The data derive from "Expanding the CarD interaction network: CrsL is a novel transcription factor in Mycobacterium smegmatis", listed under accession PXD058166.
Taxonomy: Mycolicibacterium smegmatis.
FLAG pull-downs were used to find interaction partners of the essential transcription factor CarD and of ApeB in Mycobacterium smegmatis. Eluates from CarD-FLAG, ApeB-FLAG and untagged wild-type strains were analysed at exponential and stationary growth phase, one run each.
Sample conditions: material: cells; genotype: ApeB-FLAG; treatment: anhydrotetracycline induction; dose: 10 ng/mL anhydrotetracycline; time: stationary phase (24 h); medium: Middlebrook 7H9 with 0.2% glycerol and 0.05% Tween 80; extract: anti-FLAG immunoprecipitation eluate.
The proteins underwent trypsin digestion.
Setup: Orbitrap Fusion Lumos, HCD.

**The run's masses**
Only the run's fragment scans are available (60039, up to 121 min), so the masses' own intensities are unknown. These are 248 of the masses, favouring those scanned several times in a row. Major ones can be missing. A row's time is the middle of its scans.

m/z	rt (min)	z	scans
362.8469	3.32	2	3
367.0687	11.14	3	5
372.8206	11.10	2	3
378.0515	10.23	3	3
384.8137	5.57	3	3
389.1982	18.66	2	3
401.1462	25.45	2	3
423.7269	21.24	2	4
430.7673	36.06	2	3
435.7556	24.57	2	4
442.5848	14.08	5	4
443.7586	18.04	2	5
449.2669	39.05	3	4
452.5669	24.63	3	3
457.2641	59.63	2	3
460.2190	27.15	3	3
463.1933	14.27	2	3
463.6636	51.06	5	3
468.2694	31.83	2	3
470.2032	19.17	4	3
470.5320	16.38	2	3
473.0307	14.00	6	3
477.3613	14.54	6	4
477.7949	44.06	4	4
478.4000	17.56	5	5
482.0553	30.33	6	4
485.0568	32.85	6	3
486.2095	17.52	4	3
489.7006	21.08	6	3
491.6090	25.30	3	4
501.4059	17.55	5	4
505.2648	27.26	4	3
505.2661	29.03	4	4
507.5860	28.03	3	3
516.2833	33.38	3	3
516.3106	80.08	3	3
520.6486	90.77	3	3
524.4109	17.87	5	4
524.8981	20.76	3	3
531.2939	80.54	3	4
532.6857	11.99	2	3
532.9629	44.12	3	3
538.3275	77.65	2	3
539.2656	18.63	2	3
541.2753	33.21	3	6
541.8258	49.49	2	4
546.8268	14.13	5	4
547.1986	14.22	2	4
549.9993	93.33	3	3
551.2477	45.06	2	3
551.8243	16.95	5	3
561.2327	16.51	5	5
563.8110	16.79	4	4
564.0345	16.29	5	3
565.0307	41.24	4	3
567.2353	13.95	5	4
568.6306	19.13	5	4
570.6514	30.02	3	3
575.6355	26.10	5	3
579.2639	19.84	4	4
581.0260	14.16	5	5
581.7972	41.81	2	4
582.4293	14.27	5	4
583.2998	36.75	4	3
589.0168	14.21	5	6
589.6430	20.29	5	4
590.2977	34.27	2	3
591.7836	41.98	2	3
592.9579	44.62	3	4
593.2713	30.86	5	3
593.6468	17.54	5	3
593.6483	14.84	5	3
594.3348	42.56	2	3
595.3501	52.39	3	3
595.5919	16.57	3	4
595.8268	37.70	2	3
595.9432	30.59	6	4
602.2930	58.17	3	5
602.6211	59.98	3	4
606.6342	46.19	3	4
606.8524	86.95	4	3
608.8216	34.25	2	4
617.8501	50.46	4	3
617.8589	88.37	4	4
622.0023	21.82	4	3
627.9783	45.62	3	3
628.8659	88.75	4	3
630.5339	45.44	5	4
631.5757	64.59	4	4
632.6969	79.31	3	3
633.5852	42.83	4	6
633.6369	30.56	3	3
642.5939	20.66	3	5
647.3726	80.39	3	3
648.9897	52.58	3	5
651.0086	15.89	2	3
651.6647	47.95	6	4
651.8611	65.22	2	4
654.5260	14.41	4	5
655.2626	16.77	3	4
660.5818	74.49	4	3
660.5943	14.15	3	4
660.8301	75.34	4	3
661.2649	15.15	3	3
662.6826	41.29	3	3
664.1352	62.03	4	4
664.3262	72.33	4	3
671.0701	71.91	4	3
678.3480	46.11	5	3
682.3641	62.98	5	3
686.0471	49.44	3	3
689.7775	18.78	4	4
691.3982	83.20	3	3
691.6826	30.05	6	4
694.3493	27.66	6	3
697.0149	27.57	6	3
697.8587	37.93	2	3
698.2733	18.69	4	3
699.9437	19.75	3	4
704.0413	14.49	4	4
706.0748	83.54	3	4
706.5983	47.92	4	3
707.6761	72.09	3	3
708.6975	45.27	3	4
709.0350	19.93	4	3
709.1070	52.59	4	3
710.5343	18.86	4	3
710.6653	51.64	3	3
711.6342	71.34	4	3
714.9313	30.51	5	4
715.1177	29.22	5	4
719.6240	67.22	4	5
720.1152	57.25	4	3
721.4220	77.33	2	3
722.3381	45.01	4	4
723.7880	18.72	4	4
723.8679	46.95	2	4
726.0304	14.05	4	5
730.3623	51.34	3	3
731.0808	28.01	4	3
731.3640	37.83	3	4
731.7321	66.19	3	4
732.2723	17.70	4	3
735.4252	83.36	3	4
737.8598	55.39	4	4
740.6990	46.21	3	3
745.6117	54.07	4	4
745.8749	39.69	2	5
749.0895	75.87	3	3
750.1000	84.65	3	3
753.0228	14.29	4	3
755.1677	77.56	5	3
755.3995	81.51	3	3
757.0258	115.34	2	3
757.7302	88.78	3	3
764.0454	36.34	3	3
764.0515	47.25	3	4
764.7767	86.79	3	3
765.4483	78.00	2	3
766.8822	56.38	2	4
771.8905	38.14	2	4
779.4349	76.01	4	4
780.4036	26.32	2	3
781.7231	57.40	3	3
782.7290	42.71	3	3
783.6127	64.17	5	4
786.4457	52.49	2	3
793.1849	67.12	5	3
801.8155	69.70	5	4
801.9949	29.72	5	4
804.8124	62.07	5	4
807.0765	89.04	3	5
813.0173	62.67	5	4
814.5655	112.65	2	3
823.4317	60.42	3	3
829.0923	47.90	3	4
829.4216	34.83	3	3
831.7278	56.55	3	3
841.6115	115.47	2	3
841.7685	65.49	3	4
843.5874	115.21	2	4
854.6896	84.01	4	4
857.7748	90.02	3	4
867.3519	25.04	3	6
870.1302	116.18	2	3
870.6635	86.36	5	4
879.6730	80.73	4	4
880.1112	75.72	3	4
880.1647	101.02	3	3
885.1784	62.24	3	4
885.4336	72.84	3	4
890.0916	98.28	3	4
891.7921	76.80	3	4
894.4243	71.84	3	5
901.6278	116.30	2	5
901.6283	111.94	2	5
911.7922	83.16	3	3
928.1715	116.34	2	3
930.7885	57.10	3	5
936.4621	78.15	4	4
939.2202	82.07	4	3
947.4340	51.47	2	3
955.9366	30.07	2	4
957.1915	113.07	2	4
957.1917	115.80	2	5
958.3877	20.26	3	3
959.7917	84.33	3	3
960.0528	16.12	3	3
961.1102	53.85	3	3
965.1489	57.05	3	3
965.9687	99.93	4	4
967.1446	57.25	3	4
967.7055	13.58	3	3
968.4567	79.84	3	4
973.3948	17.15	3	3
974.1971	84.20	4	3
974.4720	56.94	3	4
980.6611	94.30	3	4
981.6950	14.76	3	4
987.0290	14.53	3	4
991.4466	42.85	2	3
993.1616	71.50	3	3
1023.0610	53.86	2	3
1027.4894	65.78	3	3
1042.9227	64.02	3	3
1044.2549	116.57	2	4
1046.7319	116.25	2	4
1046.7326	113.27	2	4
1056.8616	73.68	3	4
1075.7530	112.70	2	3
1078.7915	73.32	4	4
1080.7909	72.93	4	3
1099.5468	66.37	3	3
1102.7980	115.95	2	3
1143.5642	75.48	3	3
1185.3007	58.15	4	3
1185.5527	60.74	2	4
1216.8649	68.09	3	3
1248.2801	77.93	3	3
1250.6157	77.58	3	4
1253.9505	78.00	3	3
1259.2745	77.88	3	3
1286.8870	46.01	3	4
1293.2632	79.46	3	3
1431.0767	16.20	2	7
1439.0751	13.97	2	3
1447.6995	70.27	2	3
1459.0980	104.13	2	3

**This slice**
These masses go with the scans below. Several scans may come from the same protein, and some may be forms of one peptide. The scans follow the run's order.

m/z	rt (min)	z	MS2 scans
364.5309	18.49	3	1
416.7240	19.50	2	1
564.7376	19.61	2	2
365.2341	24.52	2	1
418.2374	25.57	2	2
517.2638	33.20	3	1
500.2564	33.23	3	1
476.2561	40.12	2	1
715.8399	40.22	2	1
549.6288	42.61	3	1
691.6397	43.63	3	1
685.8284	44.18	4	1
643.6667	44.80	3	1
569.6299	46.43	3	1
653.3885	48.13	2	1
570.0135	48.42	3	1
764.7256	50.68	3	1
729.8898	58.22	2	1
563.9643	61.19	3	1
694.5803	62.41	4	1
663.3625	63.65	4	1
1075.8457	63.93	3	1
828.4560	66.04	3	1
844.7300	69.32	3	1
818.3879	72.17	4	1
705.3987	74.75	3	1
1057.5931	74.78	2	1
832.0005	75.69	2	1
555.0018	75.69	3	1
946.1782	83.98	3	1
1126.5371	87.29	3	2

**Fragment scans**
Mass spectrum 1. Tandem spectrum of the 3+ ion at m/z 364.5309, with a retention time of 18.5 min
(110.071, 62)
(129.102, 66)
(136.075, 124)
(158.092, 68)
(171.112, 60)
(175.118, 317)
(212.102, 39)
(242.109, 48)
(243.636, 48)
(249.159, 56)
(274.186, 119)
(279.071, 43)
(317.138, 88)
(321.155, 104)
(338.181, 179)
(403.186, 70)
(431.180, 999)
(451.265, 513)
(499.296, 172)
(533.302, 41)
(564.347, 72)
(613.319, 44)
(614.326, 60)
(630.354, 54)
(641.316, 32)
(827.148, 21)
Peak labels:
175.118,y1 +R
338.181,y2 +Y
451.265,y3 +I
564.347,y4 +L
317.138,b2 +C(+57.02)R
431.180,b3 +N
641.316,b5 +PL
158.092,y1-NH3
321.155,y2-NH3
403.186,a3
613.319,a5
212.102,int(NP)
136.075,imm. Y
Call: C(+57.02)RNPLIYR (99%)

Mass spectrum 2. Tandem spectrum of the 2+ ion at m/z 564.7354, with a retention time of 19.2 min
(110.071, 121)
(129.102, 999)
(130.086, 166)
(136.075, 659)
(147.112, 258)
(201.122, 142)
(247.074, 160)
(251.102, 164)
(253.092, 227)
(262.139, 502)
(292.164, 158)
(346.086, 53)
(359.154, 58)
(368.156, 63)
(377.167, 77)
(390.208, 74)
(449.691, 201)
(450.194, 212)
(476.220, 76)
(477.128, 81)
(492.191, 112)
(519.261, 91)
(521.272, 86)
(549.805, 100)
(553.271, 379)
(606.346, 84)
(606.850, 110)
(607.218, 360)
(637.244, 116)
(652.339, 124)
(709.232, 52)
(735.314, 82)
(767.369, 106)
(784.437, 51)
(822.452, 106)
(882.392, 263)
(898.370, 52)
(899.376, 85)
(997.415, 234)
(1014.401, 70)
Peak labels:
390.208,y3 +QSR
553.271,y4 +Y
652.339,y5 +V
767.369,y6 +D
882.392,y7 +D
997.415,y8 +D
247.074,b2 +MD
477.128,b4 +DD
346.086,int(DDD)
136.075,imm. Y
Call: MDDDVYQSR (99%)

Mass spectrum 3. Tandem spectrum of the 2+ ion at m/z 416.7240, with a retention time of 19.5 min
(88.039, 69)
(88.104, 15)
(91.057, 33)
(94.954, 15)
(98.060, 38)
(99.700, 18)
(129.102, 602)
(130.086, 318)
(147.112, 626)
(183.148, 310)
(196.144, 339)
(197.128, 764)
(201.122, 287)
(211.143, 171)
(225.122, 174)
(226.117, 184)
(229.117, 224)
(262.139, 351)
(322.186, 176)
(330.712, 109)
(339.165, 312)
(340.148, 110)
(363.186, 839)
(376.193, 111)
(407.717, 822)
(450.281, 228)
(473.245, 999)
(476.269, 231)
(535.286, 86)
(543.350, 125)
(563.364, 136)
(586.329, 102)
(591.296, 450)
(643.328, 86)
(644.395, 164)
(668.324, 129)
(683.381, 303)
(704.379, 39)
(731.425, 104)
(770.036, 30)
Peak labels:
147.112,y1 +K
262.139,y2 +D
363.186,y3 +T
476.269,y4 +I
591.296,y5 +D
704.379,y6 +L
129.102,y1-H2O
130.086,y1-NH3
225.122,b2-NH3
339.165,b3-H2O
340.148,b3-NH3
668.324,b6-H2O
407.717,precursor-H2O²⁺
201.122,int(LD-CO)
229.117,int(LD)
88.039,imm. D
Call: QLDITDK (99%)
Probable second peptide in the scan: KLAHLPLPNSR (3+, m/z 415.92): y3 376.193, b4 450.281, y4 473.245, b5 563.364, y5 586.329, y6 683.381

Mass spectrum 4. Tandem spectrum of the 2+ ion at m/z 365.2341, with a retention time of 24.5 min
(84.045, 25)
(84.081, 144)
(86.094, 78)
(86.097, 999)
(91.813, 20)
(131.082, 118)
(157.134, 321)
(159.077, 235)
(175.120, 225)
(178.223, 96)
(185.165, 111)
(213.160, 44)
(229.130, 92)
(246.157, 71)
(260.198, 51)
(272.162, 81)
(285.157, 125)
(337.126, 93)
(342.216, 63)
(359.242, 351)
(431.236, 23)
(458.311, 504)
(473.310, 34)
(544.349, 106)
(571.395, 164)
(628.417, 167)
Peak labels:
175.120,y1 +R
246.157,y2 +A
359.242,y3 +L
458.311,y4 +V
571.395,y5 +L
628.417,y6 +G
159.077,b2 +TG
272.162,b3 +L
229.130,y2-NH3
342.216,y3-NH3
131.082,a2
185.165,int(LV-CO)
213.160,int(LV)
86.097,imm. L/I
Call: TGLVLAR (99%)

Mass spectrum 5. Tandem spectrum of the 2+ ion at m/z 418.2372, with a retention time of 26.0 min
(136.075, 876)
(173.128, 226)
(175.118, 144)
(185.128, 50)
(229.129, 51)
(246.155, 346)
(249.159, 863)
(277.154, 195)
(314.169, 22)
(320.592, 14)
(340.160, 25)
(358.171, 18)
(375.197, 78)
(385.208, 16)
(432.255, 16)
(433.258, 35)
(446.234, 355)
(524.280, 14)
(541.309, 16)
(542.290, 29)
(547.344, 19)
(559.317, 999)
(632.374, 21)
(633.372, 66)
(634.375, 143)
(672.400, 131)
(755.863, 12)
Peak labels:
175.118,y1 +R
246.155,y2 +A
375.197,y3 +E
446.234,y4 +A
559.317,y5 +L
672.400,y6 +L
277.154,b2 +YL
229.129,y2-NH3
358.171,y3-NH3
541.309,y5-H2O
542.290,y5-NH3
249.159,a2
185.128,int(LA)
314.169,int(LAE)
385.208,int(LAEA)
136.075,imm. Y
Call: YLLAEAR (99%)

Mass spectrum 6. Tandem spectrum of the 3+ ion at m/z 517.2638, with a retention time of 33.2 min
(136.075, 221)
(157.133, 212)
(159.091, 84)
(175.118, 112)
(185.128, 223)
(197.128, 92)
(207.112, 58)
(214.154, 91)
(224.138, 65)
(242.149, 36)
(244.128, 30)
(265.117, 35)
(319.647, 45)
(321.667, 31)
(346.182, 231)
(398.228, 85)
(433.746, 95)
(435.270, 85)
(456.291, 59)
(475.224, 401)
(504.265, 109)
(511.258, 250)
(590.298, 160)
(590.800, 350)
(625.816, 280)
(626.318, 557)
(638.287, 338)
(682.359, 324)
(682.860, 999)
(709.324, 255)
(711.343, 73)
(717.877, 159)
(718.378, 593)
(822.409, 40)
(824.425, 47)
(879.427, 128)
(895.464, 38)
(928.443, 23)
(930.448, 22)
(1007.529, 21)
Peak labels:
175.118,y1 +R
346.182,y3 +GN
475.224,y4 +E
638.287,y5 +Y
319.647,y5²⁺
709.324,y6 +A
822.409,y7 +L
879.427,y8 +G
1007.529,y9 +K
504.265,y9²⁺
242.149,b2 +QL
224.138,b2-H2O
711.343,b6-NH3
824.425,b7-NH3
895.464,b8-NH3
214.154,a2
511.258,precursor-H2O³⁺
136.075,imm. Y
159.091,imm. W
Call: QLWDKGLAYEGNR (99%)

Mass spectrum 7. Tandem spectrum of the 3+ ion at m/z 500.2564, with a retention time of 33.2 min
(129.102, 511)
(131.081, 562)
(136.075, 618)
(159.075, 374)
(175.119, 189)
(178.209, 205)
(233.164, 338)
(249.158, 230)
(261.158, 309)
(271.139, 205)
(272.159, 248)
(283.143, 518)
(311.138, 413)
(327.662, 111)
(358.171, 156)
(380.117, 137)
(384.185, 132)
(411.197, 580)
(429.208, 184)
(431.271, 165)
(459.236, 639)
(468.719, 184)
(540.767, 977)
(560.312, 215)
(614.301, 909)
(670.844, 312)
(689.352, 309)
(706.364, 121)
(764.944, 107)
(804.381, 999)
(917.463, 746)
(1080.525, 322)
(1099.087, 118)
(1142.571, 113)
Peak labels:
175.119,y1 +R
431.271,y3 +QK
560.312,y4 +E
689.352,y5 +E
804.381,y6 +D
917.463,y7 +L
459.236,y7²⁺
1080.525,y8 +Y
540.767,y8²⁺
614.301,y9²⁺ +F
670.844,y10²⁺ +I
706.364,y11²⁺ +A
159.075,b2 +SA
272.159,b3 +I
131.081,a2
233.164,int(IF-CO)
261.158,int(IF)
283.143,int(FY-CO)
311.138,int(FY)
136.075,imm. Y
Call: SAIFYLDEEQKR (99%)

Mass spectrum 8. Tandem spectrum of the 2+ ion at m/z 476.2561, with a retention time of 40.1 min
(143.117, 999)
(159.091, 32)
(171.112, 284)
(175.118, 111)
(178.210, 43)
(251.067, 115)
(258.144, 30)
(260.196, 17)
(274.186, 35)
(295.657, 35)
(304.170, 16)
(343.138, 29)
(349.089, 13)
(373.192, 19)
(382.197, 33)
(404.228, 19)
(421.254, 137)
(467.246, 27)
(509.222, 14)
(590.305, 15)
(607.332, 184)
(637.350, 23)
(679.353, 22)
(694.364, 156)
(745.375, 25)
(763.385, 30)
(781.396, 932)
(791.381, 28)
Peak labels:
175.118,y1 +R
274.186,y2 +V
421.254,y3 +F
607.332,y4 +W
304.170,y4²⁺
694.364,y5 +S
781.396,y6 +S
171.112,b2 +AV
258.144,b3 +S
404.228,y3-NH3
590.305,y4-NH3
295.657,y4-NH3²⁺
763.385,y6-H2O
382.197,y6-H2O²⁺
143.117,a2
467.246,precursor-H2O²⁺
159.091,imm. W
Call: AVSSWFVR (99%)

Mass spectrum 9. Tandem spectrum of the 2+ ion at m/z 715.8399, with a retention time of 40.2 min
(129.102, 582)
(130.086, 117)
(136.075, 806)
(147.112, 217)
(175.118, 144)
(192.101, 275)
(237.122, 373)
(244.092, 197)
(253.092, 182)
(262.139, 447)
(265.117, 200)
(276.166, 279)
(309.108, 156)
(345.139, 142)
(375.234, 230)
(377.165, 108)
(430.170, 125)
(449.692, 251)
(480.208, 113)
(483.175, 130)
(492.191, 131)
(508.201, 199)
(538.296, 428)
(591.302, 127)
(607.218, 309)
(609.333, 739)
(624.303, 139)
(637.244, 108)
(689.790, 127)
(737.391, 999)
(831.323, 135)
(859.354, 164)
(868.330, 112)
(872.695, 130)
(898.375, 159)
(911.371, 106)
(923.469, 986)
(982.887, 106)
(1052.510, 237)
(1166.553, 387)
Peak labels:
175.118,y1 +R
276.166,y2 +T
375.234,y3 +V
538.296,y4 +Y
609.333,y5 +A
737.391,y6 +Q
923.469,y7 +W
1052.510,y8 +E
1166.553,y9 +N
265.117,b2 +YT
508.201,b4 +NE
237.122,a2
480.208,a4
244.092,int(NE)
345.139,int(TNE)
430.170,int(NEW)
136.075,imm. Y
Call: YTNEWQAYVTR (99%)

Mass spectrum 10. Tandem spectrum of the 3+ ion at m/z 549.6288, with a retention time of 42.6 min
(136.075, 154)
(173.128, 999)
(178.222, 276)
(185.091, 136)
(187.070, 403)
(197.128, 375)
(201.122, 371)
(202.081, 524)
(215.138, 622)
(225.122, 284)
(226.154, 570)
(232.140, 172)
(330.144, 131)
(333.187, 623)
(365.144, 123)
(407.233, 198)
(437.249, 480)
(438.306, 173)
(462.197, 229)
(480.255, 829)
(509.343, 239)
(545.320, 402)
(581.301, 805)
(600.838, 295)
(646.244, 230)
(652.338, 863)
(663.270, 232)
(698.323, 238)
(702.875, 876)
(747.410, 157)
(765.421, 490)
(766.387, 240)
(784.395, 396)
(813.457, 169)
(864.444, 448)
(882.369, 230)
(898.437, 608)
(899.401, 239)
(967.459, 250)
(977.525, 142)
Peak labels:
232.140,y2 +GR
333.187,y3 +T
480.255,y4 +F
581.301,y5 +T
652.338,y6 +A
765.421,y7 +L
545.320,y10²⁺ +PKV
702.875,y13²⁺ +GEE
747.410,y7-H2O
600.838,y11-H2O²⁺
225.122,b2-H2O
864.444,b8-H2O
977.525,b9-H2O
215.138,a2
187.070,int(GE)
226.154,int(PK)
438.306,int(PKVL)
509.343,int(PKVLA)
Call: ELGEEPKVLATFTGR (99%)

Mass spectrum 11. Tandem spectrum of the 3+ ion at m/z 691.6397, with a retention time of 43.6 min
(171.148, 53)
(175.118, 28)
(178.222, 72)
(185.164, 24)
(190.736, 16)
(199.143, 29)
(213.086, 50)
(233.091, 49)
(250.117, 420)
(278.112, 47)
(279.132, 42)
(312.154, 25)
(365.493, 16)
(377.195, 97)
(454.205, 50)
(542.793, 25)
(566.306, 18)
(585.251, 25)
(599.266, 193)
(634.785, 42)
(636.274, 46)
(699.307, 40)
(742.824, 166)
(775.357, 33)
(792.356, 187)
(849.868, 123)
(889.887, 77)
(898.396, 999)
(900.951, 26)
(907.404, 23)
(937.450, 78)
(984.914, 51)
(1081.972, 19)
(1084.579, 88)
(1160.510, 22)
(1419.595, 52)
Peak labels:
175.118,y1 +R
377.195,y3 +AM
636.274,y6 +GSD
907.404,y8 +RD
454.205,y8²⁺
585.251,y10²⁺ +FD
634.785,y11²⁺ +V
699.307,y12²⁺ +E
742.824,y13²⁺ +S
792.356,y14²⁺ +V
849.868,y15²⁺ +D
898.396,y16²⁺ +P
599.266,y16³⁺
278.112,b2 +NY
889.887,y16-NH3²⁺
250.117,a2
213.086,int(PD)
312.154,int(PDV)
Call: NYPDVSEVFDRDGSDAMR (99%)

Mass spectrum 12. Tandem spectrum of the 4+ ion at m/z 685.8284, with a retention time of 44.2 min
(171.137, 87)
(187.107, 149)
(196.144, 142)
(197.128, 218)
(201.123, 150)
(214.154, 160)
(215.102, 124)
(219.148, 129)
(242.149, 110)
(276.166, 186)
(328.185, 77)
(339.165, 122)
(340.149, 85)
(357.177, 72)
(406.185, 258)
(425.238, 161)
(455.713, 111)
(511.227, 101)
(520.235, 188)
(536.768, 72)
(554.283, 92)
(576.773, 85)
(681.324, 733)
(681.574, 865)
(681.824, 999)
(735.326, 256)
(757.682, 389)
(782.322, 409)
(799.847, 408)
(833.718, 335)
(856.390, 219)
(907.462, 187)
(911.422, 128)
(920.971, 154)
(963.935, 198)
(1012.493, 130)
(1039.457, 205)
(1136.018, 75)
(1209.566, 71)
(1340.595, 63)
Peak labels:
406.185,y3 +AC(+57.02)R
782.322,y6 +FND
455.713,y7²⁺ +K
1039.457,y8 +E
520.235,y8²⁺
576.773,y9²⁺ +I
1209.566,y10 +G
1340.595,y11 +M
735.326,y12²⁺ +E
799.847,y13²⁺ +E
856.390,y14²⁺ +I
963.935,y16²⁺ +SQ
1136.018,y19²⁺ +TDK
757.682,y19³⁺
833.718,y21³⁺ +DI
242.149,b2 +QL
357.177,b3 +D
511.227,y8-H2O²⁺
339.165,b3-H2O
340.149,b3-NH3
554.283,b5-NH3
1012.493,b9-NH3
214.154,a2
681.324,precursor-H2O⁴⁺
681.574,precursor-NH3⁴⁺
681.824,precursor-NH3⁴⁺ iso1
Call: QLDITDKSQIEEMGIEKFNDAC(+57.02)R (99%)

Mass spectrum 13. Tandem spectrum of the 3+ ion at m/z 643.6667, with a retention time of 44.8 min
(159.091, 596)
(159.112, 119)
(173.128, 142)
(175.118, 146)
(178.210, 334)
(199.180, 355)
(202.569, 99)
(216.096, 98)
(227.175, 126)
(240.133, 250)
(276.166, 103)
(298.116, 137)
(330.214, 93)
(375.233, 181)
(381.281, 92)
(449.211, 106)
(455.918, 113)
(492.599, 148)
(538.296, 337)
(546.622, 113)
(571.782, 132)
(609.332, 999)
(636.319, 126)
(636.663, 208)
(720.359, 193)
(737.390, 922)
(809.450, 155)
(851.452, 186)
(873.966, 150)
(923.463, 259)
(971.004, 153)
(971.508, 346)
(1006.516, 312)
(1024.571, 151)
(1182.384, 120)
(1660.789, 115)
Compared with scan 9, the neutral mass is about 498.31 Da heavier. Recurring here: that scan's y1, y2, y3, y4, y5, y6 and y7. Moved by the same mass: scan 9's b4 to 1006.516 (b9 here).
Peak labels:
175.118,y1 +R
276.166,y2 +T
375.233,y3 +V
538.296,y4 +Y
609.332,y5 +A
737.390,y6 +Q
923.463,y7 +W
1006.516,b9
720.359,y6-NH3
240.133,b3-H2O
216.096,int(TN)
159.091,imm. W
Call: ASVLKYTNEWQAYVTR (90%)

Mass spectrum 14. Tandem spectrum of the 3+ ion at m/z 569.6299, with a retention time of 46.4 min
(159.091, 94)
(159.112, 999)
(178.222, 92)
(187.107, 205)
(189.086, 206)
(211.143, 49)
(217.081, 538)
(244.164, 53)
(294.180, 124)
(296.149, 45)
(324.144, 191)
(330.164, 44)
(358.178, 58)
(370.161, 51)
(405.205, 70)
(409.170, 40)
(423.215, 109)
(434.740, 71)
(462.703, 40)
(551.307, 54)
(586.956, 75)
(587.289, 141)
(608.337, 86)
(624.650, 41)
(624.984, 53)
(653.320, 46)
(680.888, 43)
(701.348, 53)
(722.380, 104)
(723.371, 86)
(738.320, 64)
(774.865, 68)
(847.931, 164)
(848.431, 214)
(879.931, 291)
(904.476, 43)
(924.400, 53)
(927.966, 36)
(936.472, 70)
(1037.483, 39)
Peak labels:
244.164,y2 +PK
434.740,y8²⁺
187.107,b2 +SV
653.320,b6
159.112,a2
330.164,int(LTD)
159.091,imm. W
Call: SVHLTDWPEADVLPK (90%)

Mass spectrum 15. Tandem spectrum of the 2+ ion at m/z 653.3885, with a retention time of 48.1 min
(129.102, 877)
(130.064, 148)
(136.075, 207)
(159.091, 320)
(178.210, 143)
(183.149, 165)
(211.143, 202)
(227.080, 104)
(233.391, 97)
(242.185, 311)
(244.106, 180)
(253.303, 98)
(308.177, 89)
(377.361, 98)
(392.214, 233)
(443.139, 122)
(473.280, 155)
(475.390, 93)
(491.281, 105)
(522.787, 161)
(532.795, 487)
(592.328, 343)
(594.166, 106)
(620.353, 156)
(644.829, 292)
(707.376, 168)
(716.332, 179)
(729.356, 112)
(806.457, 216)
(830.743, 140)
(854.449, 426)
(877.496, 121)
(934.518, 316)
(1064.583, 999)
Peak labels:
473.280,y5
620.353,y6 +F
707.376,y7 +S
854.449,y8 +F
1064.583,y10 +PL
532.795,y10²⁺
242.185,b2 +LK
Call: LKPLFSFGLGAR (90%)

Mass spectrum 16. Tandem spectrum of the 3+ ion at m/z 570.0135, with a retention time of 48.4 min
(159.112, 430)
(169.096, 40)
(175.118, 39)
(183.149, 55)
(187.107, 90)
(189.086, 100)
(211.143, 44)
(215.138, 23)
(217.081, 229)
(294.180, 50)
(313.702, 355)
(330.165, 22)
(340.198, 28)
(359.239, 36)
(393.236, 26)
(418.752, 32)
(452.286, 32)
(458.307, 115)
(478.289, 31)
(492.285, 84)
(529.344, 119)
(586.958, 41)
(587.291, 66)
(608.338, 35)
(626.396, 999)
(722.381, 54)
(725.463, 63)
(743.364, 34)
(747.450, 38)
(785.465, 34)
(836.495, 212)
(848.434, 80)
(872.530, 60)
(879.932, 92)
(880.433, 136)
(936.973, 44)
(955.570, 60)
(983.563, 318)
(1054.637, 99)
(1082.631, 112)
Peak labels:
175.118,y1 +R
359.239,y3 +AL
458.307,y4 +V
529.344,y5 +A
626.396,y6 +P
313.702,y6²⁺
725.463,y7 +V
872.530,y8 +F
747.450,y14²⁺
215.138,b2 +TL
836.495,b8
418.752,b8²⁺
983.563,b9 +F
492.285,b9²⁺
1082.631,b10 +V
955.570,a9
1054.637,a10
169.096,int(PA)
183.149,int(PL-CO)
211.143,int(PL)
452.286,int(PAVAL)
Call: TLGRPTPLFVPAVALR (99%)

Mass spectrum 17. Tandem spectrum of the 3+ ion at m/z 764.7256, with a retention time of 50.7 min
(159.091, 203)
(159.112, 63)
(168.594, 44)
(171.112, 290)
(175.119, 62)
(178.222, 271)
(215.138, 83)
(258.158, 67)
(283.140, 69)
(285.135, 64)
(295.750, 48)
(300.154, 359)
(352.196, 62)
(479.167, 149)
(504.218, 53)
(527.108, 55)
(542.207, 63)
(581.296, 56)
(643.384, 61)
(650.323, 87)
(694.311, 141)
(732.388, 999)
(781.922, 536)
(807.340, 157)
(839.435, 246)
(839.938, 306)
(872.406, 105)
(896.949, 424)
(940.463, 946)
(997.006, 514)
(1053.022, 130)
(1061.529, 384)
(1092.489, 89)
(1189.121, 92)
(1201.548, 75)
Peak labels:
175.119,y1 +R
643.384,y6
732.388,y13²⁺
781.922,y14²⁺ +V
839.435,y15²⁺ +D
896.949,y16²⁺ +D
940.463,y17²⁺ +S
997.006,y18²⁺ +L
1061.529,y19²⁺ +E
171.112,b2 +AV
300.154,b3 +E
1053.022,y19-NH3²⁺
839.938,y15²⁺ iso1
Call: AVELSDDVPAYGRFELAVNAR (90%)

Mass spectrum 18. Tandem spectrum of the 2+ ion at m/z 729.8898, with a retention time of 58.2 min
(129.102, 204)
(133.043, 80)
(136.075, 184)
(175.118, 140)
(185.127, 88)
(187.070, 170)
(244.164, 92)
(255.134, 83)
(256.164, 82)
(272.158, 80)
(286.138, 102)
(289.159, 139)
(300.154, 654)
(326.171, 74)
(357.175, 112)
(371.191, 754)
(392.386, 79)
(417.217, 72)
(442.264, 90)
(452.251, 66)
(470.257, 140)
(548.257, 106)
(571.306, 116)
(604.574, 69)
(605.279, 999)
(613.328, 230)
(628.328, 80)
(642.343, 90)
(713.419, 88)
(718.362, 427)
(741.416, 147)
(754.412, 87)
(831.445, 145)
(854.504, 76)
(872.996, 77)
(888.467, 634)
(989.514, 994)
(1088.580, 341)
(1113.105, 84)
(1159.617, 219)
Peak labels:
175.118,y1 +R
289.159,y2 +N
417.217,y3 +Q
548.257,y4 +M
605.279,y5 +G
718.362,y6 +L
831.445,y7 +L
888.467,y8 +G
989.514,y9 +T
1088.580,y10 +V
1159.617,y11 +A
187.070,b2 +DA
300.154,b3 +L
371.191,b4 +A
470.257,b5 +V
571.306,b6 +T
628.328,b7 +G
741.416,b8 +L
452.251,b5-H2O
272.158,a3
442.264,a5
713.419,a8
185.127,int(AL)
256.164,int(ALA)
Call: DALAVTGLLGMQNR (99%)

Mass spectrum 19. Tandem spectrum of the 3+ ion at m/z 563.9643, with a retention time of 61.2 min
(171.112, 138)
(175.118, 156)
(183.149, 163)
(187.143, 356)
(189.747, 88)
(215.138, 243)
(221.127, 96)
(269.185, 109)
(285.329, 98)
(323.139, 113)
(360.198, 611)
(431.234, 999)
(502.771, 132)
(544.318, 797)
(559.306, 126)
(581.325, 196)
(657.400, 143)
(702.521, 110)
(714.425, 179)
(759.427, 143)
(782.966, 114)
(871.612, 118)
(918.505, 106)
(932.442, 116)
Peak labels:
175.118,y1 +R
360.198,y3 +GQ
431.234,y4 +A
544.318,y5 +L
657.400,y6 +L
714.425,y7 +G
215.138,b2 +TL
187.143,a2
171.112,int(LG)
Call: TLLGEFADEGLLAGQR (90%)

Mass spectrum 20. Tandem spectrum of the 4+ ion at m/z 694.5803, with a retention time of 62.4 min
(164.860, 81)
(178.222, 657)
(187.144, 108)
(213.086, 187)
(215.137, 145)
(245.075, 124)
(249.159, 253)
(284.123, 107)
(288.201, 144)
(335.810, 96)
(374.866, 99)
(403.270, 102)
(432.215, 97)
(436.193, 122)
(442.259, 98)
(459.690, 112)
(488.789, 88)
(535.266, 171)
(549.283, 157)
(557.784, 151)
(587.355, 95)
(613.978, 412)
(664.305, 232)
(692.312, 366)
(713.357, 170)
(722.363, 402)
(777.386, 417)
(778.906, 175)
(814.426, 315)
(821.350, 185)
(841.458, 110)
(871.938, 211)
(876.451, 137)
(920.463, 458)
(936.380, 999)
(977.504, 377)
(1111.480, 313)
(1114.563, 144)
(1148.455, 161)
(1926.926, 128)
Peak labels:
436.193,y3 +TC(+57.02)R
535.266,y4 +V
664.305,y5 +E
777.386,y6 +L
876.451,y7 +V
977.504,y8 +T
1114.563,y9 +H
557.784,y9²⁺
722.363,y12²⁺ +DTL
778.906,y13²⁺ +I
814.426,y14²⁺ +A
871.938,y15²⁺ +D
920.463,y16²⁺ +P
613.978,y16³⁺
692.312,b5
821.350,b6 +E
936.380,b7 +D
1148.455,b9 +PD
713.357,y12-H2O²⁺
459.690,b7-H2O²⁺
187.144,int(TL-CO)
213.086,int(DP)
215.137,int(TL)
245.075,int(DE)
284.123,int(PDA)
Call: SRFWDEDPDAIDTLHTVLEVTC(+57.02)R (99%)

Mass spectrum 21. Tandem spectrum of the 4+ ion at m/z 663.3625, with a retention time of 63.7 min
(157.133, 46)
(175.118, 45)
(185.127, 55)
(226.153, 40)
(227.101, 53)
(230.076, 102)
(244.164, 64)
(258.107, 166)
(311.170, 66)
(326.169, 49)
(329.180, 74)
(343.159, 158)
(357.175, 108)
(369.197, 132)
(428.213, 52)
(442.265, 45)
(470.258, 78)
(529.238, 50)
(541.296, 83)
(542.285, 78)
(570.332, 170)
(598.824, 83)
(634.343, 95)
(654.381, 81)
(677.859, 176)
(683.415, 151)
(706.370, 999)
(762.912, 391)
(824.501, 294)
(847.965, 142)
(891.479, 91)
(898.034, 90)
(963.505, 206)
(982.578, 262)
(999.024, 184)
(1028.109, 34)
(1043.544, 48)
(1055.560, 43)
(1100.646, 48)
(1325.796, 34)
Peak labels:
175.118,y1 +R
369.197,y3 +GH
542.285,y10²⁺
598.824,y11²⁺ +L
634.343,y12²⁺ +A
677.859,y13²⁺ +S
706.370,y14²⁺ +G
762.912,y15²⁺ +I
847.965,y17²⁺ +GL
891.479,y18²⁺ +S
963.505,y20²⁺ +GS
999.024,y21²⁺ +A
1055.560,y22²⁺ +I
258.107,b3 +ADA
357.175,b4 +V
470.258,b5 +I
541.296,b6 +A
654.381,b7 +I
329.180,a4
442.265,a5
157.133,int(IA-CO)
185.127,int(IA)
Call: ADAVIAIAGSSGLIGSALTSALRADGHR (99%)

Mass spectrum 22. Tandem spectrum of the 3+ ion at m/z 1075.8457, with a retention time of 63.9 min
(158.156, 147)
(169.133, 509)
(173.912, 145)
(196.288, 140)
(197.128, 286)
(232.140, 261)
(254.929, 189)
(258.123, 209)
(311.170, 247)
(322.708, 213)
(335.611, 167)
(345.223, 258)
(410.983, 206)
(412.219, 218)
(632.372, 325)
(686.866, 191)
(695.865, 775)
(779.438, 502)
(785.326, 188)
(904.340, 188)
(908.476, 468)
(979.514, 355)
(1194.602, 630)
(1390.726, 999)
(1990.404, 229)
Peak labels:
232.140,y2 +GR
345.223,y3 +L
632.372,y6 +TSV
779.438,y7 +F
908.476,y8 +E
979.514,y9 +A
1194.602,y11 +TN
1390.726,y13 +PV
695.865,y13²⁺
686.866,y13-H2O²⁺
169.133,int(PV-CO)
197.128,int(PV)
311.170,int(PVN)
412.219,int(PVTN)
Call: FTMDNDTMSGPVNVTGPAPVTNAEFTSVLGR (90%)

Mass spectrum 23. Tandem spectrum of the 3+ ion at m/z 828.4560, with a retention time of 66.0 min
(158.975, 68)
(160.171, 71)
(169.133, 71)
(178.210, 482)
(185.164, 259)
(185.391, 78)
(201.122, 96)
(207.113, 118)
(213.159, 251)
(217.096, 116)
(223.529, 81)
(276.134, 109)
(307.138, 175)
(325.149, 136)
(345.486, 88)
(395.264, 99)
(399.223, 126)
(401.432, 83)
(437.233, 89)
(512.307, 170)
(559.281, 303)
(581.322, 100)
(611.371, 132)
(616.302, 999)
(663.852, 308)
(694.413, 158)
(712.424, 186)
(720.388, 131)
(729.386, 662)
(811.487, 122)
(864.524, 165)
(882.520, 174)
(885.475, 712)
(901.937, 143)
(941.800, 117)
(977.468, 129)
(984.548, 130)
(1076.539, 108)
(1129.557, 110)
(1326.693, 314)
Peak labels:
559.281,y6
616.302,y7 +G
729.386,y8 +L
885.475,y10 +GV
984.548,y11 +V
1326.693,y15
663.852,y15²⁺
213.159,b2 +LV
512.307,b5 +LAD
611.371,b6 +V
712.424,b7 +T
811.487,b8 +V
882.520,b9 +A
694.413,b7-H2O
185.164,a2
201.122,int(VT)
276.134,int(FQ)
399.223,int(VLAD)
Call: LVLADVTVAFQPGSTVGVLGPNGSGK (90%)

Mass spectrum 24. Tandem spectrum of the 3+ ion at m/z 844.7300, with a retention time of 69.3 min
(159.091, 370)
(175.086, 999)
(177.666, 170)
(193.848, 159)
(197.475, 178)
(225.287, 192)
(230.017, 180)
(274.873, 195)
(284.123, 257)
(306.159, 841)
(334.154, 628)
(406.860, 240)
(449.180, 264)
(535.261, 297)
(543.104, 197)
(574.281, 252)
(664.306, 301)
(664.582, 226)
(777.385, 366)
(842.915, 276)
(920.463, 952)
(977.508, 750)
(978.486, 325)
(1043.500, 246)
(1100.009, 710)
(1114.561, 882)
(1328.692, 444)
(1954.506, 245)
Relative to scan 20, this peptide measures about 243.12 Da lighter. Shared peaks include scan 20's y4, y5, y6, y8, y9 and y16²⁺. Shifted by that mass: that scan's b5 to 449.180 (b3 here).
Peak labels:
535.261,y4
664.306,y5 +E
777.385,y6 +L
977.508,y8 +TV
1114.561,y9 +H
1328.692,y11 +TL
920.463,y16²⁺
1100.009,y19²⁺ +DED
334.154,b2 +FW
449.180,b3 +D
306.159,a2
284.123,int(PDA)
159.091,imm. W
Call: FWDEDPDAIDTLHTVLEVTC(+57.02)R (90%)

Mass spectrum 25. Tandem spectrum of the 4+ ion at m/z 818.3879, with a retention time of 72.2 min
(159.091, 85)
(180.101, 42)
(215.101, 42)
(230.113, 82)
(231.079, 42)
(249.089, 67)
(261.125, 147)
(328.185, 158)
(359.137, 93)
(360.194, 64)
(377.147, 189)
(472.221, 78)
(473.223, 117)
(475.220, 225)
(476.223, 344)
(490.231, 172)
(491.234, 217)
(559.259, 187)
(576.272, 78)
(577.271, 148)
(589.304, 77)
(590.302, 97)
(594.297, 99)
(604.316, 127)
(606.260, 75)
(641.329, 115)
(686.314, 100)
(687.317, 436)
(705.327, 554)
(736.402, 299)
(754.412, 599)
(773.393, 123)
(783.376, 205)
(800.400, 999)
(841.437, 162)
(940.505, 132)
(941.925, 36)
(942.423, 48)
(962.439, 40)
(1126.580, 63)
Peak labels:
962.439,y7
941.925,y16²⁺
841.437,b7
940.505,b8 +V
1126.580,b9 +W
159.091,imm. W
942.423,y16²⁺ iso1
Call: RIEDVLDVWFDSGSMPYAQVHYPFENR (60%)

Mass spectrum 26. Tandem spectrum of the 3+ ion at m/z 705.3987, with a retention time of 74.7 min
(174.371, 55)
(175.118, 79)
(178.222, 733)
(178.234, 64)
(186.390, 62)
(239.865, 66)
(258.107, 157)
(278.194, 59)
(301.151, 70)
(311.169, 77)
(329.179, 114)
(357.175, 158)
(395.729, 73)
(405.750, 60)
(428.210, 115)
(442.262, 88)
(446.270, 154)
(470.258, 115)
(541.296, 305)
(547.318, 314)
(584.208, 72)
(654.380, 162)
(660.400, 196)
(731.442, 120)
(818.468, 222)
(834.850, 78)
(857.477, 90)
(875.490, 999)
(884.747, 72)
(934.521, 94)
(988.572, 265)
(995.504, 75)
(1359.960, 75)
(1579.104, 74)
Against scan 21, the neutral mass is about 536.25 Da lighter. Recurring here: scan 21's b3, b4, b5, b6, b7 and y1.
Peak labels:
175.118,y1 +R
446.270,y4 +SAL
547.318,y5 +T
660.400,y6 +L
731.442,y7 +A
818.468,y8 +S
875.490,y9 +G
988.572,y10 +I
258.107,b3 +ADA
357.175,b4 +V
470.258,b5 +I
541.296,b6 +A
654.380,b7 +I
857.477,y9-H2O
995.504,b12-H2O
329.179,a4
442.262,a5
Call: ADAVIAIAGSSGLIGSALTSALR (99%)

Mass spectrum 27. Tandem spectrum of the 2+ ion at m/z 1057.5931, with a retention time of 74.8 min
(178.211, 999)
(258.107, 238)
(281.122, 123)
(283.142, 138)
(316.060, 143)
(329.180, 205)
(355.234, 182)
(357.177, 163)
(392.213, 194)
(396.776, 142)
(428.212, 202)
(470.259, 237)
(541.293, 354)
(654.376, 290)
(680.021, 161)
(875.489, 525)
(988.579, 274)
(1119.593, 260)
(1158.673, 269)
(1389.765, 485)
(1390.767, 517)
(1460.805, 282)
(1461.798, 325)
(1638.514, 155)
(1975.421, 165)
Same neutral mass as scan 26, at another charge and at about the same time. Recurring here: scan 26's b3, b4, b5, b6, b7, y9 and y10.
Peak labels:
875.489,y9
988.579,y10 +I
1158.673,y12 +GL
1389.765,y15 +GSS
1460.805,y16 +A
258.107,b3 +ADA
357.177,b4 +V
470.259,b5 +I
541.293,b6 +A
654.376,b7 +I
329.180,a4
355.234,int(AVIA)
1390.767,y15 iso1
1461.798,y16 iso1
Call: ADAVIAIAGSSGLIGSALTSALR (90%)

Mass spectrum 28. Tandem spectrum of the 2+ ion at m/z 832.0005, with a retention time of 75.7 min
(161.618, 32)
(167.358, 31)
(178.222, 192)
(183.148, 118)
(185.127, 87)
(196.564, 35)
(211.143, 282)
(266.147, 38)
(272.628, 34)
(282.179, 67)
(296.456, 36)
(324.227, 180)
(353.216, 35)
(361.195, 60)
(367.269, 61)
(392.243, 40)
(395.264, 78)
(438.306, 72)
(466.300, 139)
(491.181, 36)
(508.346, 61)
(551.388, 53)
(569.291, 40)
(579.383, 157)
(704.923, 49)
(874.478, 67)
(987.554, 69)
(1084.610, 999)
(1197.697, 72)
Peak labels:
361.195,y2 +WR
874.478,y7
987.554,y8 +L
1084.610,y9 +P
1197.697,y10 +L
185.127,b2 +LA
353.216,b4 +AP
466.300,b5 +L
579.383,b6 +L
438.306,a5
551.388,a6
183.148,int(PL-CO)
211.143,int(PL)
282.179,int(APL)
324.227,int(PLL)
395.264,int(APLL)
Call: LAAPLLPLATEVIWR (98%)

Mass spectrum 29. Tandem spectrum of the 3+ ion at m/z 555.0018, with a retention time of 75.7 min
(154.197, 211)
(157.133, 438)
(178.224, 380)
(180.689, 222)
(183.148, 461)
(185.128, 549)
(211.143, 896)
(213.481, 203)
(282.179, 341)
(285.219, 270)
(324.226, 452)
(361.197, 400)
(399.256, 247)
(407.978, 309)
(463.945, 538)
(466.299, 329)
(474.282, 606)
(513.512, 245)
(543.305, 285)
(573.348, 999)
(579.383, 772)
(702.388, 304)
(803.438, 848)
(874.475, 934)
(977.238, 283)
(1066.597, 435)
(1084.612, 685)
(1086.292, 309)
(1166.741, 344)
Same neutral mass as scan 28, in a different charge state and at about the same time. The peaks in common include that scan's b2, b5, b6, y2, y7 and y9.
Peak labels:
361.197,y2 +WR
474.282,y3 +I
573.348,y4 +V
702.388,y5 +E
803.438,y6 +T
874.475,y7 +A
1084.612,y9 +PL
185.128,b2 +LA
466.299,b5 +APL
579.383,b6 +L
1066.597,y9-H2O
157.133,a2
183.148,int(PL-CO)
211.143,int(PL)
282.179,int(APL)
324.226,int(PLL)
Call: LAAPLLPLATEVIWR (99%)

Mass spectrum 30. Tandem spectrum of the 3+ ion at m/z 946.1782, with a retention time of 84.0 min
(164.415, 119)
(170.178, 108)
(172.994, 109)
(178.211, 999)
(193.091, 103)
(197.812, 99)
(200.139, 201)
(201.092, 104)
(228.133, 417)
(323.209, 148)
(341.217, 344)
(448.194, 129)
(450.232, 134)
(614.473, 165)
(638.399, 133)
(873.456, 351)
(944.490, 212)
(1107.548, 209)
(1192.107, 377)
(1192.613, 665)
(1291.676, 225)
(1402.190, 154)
Peak labels:
873.456,y7
944.490,y8 +A
1107.548,y9 +Y
1291.676,y11 +AL
1192.107,y20²⁺
228.133,b2 +QV
341.217,b3 +L
323.209,b3-H2O
200.139,a2
1192.613,y20²⁺ iso1
Call: QVLLPLWNAYSFLALYAPEKGTWR (90%)

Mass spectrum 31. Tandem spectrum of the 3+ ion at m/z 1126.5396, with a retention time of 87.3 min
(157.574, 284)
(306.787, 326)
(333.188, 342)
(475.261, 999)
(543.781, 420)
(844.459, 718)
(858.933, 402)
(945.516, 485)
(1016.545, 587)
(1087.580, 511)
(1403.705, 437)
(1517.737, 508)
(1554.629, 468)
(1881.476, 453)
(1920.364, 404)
Peak labels:
333.188,y3 +GTR
475.261,y5 +AA
844.459,y9
945.516,y10 +T
1016.545,y11 +A
1087.580,y12 +A
1517.737,y15 +DWE
Call: ITDESAPAGQGFLATLC(+57.02)QDWEAATAQAVAAGTR (60%)

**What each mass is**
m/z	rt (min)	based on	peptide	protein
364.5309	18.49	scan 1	C(+57.02)RNPLIYR	ileS
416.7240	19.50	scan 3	QLDITDK	ileS
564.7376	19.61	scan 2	MDDDVYQSR	ileS
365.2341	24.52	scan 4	TGLVLAR	NAD dependent epimerase/dehydratase (I7FGV5)
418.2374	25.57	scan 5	YLLAEAR	ileS
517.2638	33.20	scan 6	QLWDKGLAYEGNR	ileS
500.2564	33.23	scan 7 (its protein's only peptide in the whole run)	SAIFYLDEEQKR	msrA (rests on one peptide)
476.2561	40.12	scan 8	AVSSWFVR	ileS
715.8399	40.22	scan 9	YTNEWQAYVTR	ileS
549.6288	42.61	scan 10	ELGEEPKVLATFTGR	ileS
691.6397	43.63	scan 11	NYPDVSEVFDRDGSDAMR	ileS
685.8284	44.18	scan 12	QLDITDKSQIEEMGIEKFNDAC(+57.02)R	ileS
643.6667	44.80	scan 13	ASVLKYTNEWQAYVTR	ileS
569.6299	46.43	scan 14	SVHLTDWPEADVLPK	ileS
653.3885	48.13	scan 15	LKPLFSFGLGAR	NAD dependent epimerase/dehydratase (I7FGV5)
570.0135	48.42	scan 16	TLGRPTPLFVPAVALR	NAD dependent epimerase/dehydratase (I7FGV5)
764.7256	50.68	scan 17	AVELSDDVPAYGRFELAVNAR	ileS
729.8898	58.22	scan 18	DALAVTGLLGMQNR	ABC transporter, ATP-binding protein (A0R0Z1)
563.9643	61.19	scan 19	TLLGEFADEGLLAGQR	NAD dependent epimerase/dehydratase (I7FGV5)
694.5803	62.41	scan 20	SRFWDEDPDAIDTLHTVLEVTC(+57.02)R	ileS
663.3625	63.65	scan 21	ADAVIAIAGSSGLIGSALTSALRADGHR	NAD dependent epimerase/dehydratase (I7FGV5)
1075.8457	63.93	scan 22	FTMDNDTMSGPVNVTGPAPVTNAEFTSVLGR	NAD dependent epimerase/dehydratase (I7FGV5)
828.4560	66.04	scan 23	LVLADVTVAFQPGSTVGVLGPNGSGK	ABC transporter, ATP-binding protein (A0R0Z1)
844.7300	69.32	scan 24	FWDEDPDAIDTLHTVLEVTC(+57.02)R	ileS
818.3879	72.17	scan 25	RIEDVLDVWFDSGSMPYAQVHYPFENR (uncertain)	ileS, if the peptide is right
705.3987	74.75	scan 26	ADAVIAIAGSSGLIGSALTSALR	NAD dependent epimerase/dehydratase (I7FGV5)
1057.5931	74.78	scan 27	ADAVIAIAGSSGLIGSALTSALR	NAD dependent epimerase/dehydratase (I7FGV5)
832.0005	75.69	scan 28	LAAPLLPLATEVIWR	ileS
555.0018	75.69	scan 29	LAAPLLPLATEVIWR	ileS
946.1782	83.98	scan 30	QVLLPLWNAYSFLALYAPEKGTWR	ileS
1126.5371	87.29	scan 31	ITDESAPAGQGFLATLC(+57.02)QDWEAATAQAVAAGTR (uncertain)	NAD dependent epimerase/dehydratase (I7FGV5), if the peptide is right

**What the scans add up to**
- Scans 1, 2, 3, 5, 6, 8, 9, 10, 11, 12, 13, 14, 17, 20, 24, 28, 29 and 30: 17 peptides of Isoleucine--tRNA ligase (ileS, A0QX46). These scans cover residues 100-138, 166-178, 197-205, 261-267, 274-288, 410-425, 625-642, 669-692, 747-784, 791-805 and 866-886 of its 1040 residues. Scan 25 may belong here too.
- Scans 4, 15, 16, 19, 21, 22, 26 and 27: 7 peptides of NAD dependent epimerase/dehydratase (MSMEI_4183, I7FGV5). These scans cover residues 2-29, 162-168, 176-187 and 209-271 of its 302 residues. Scan 31 may belong here too.
- Scans 18 and 23: 2 peptides of ABC transporter, ATP-binding protein (MSMEG_4557, A0R0Z1). These scans cover residues 16-41 and 120-133 of its 257 residues.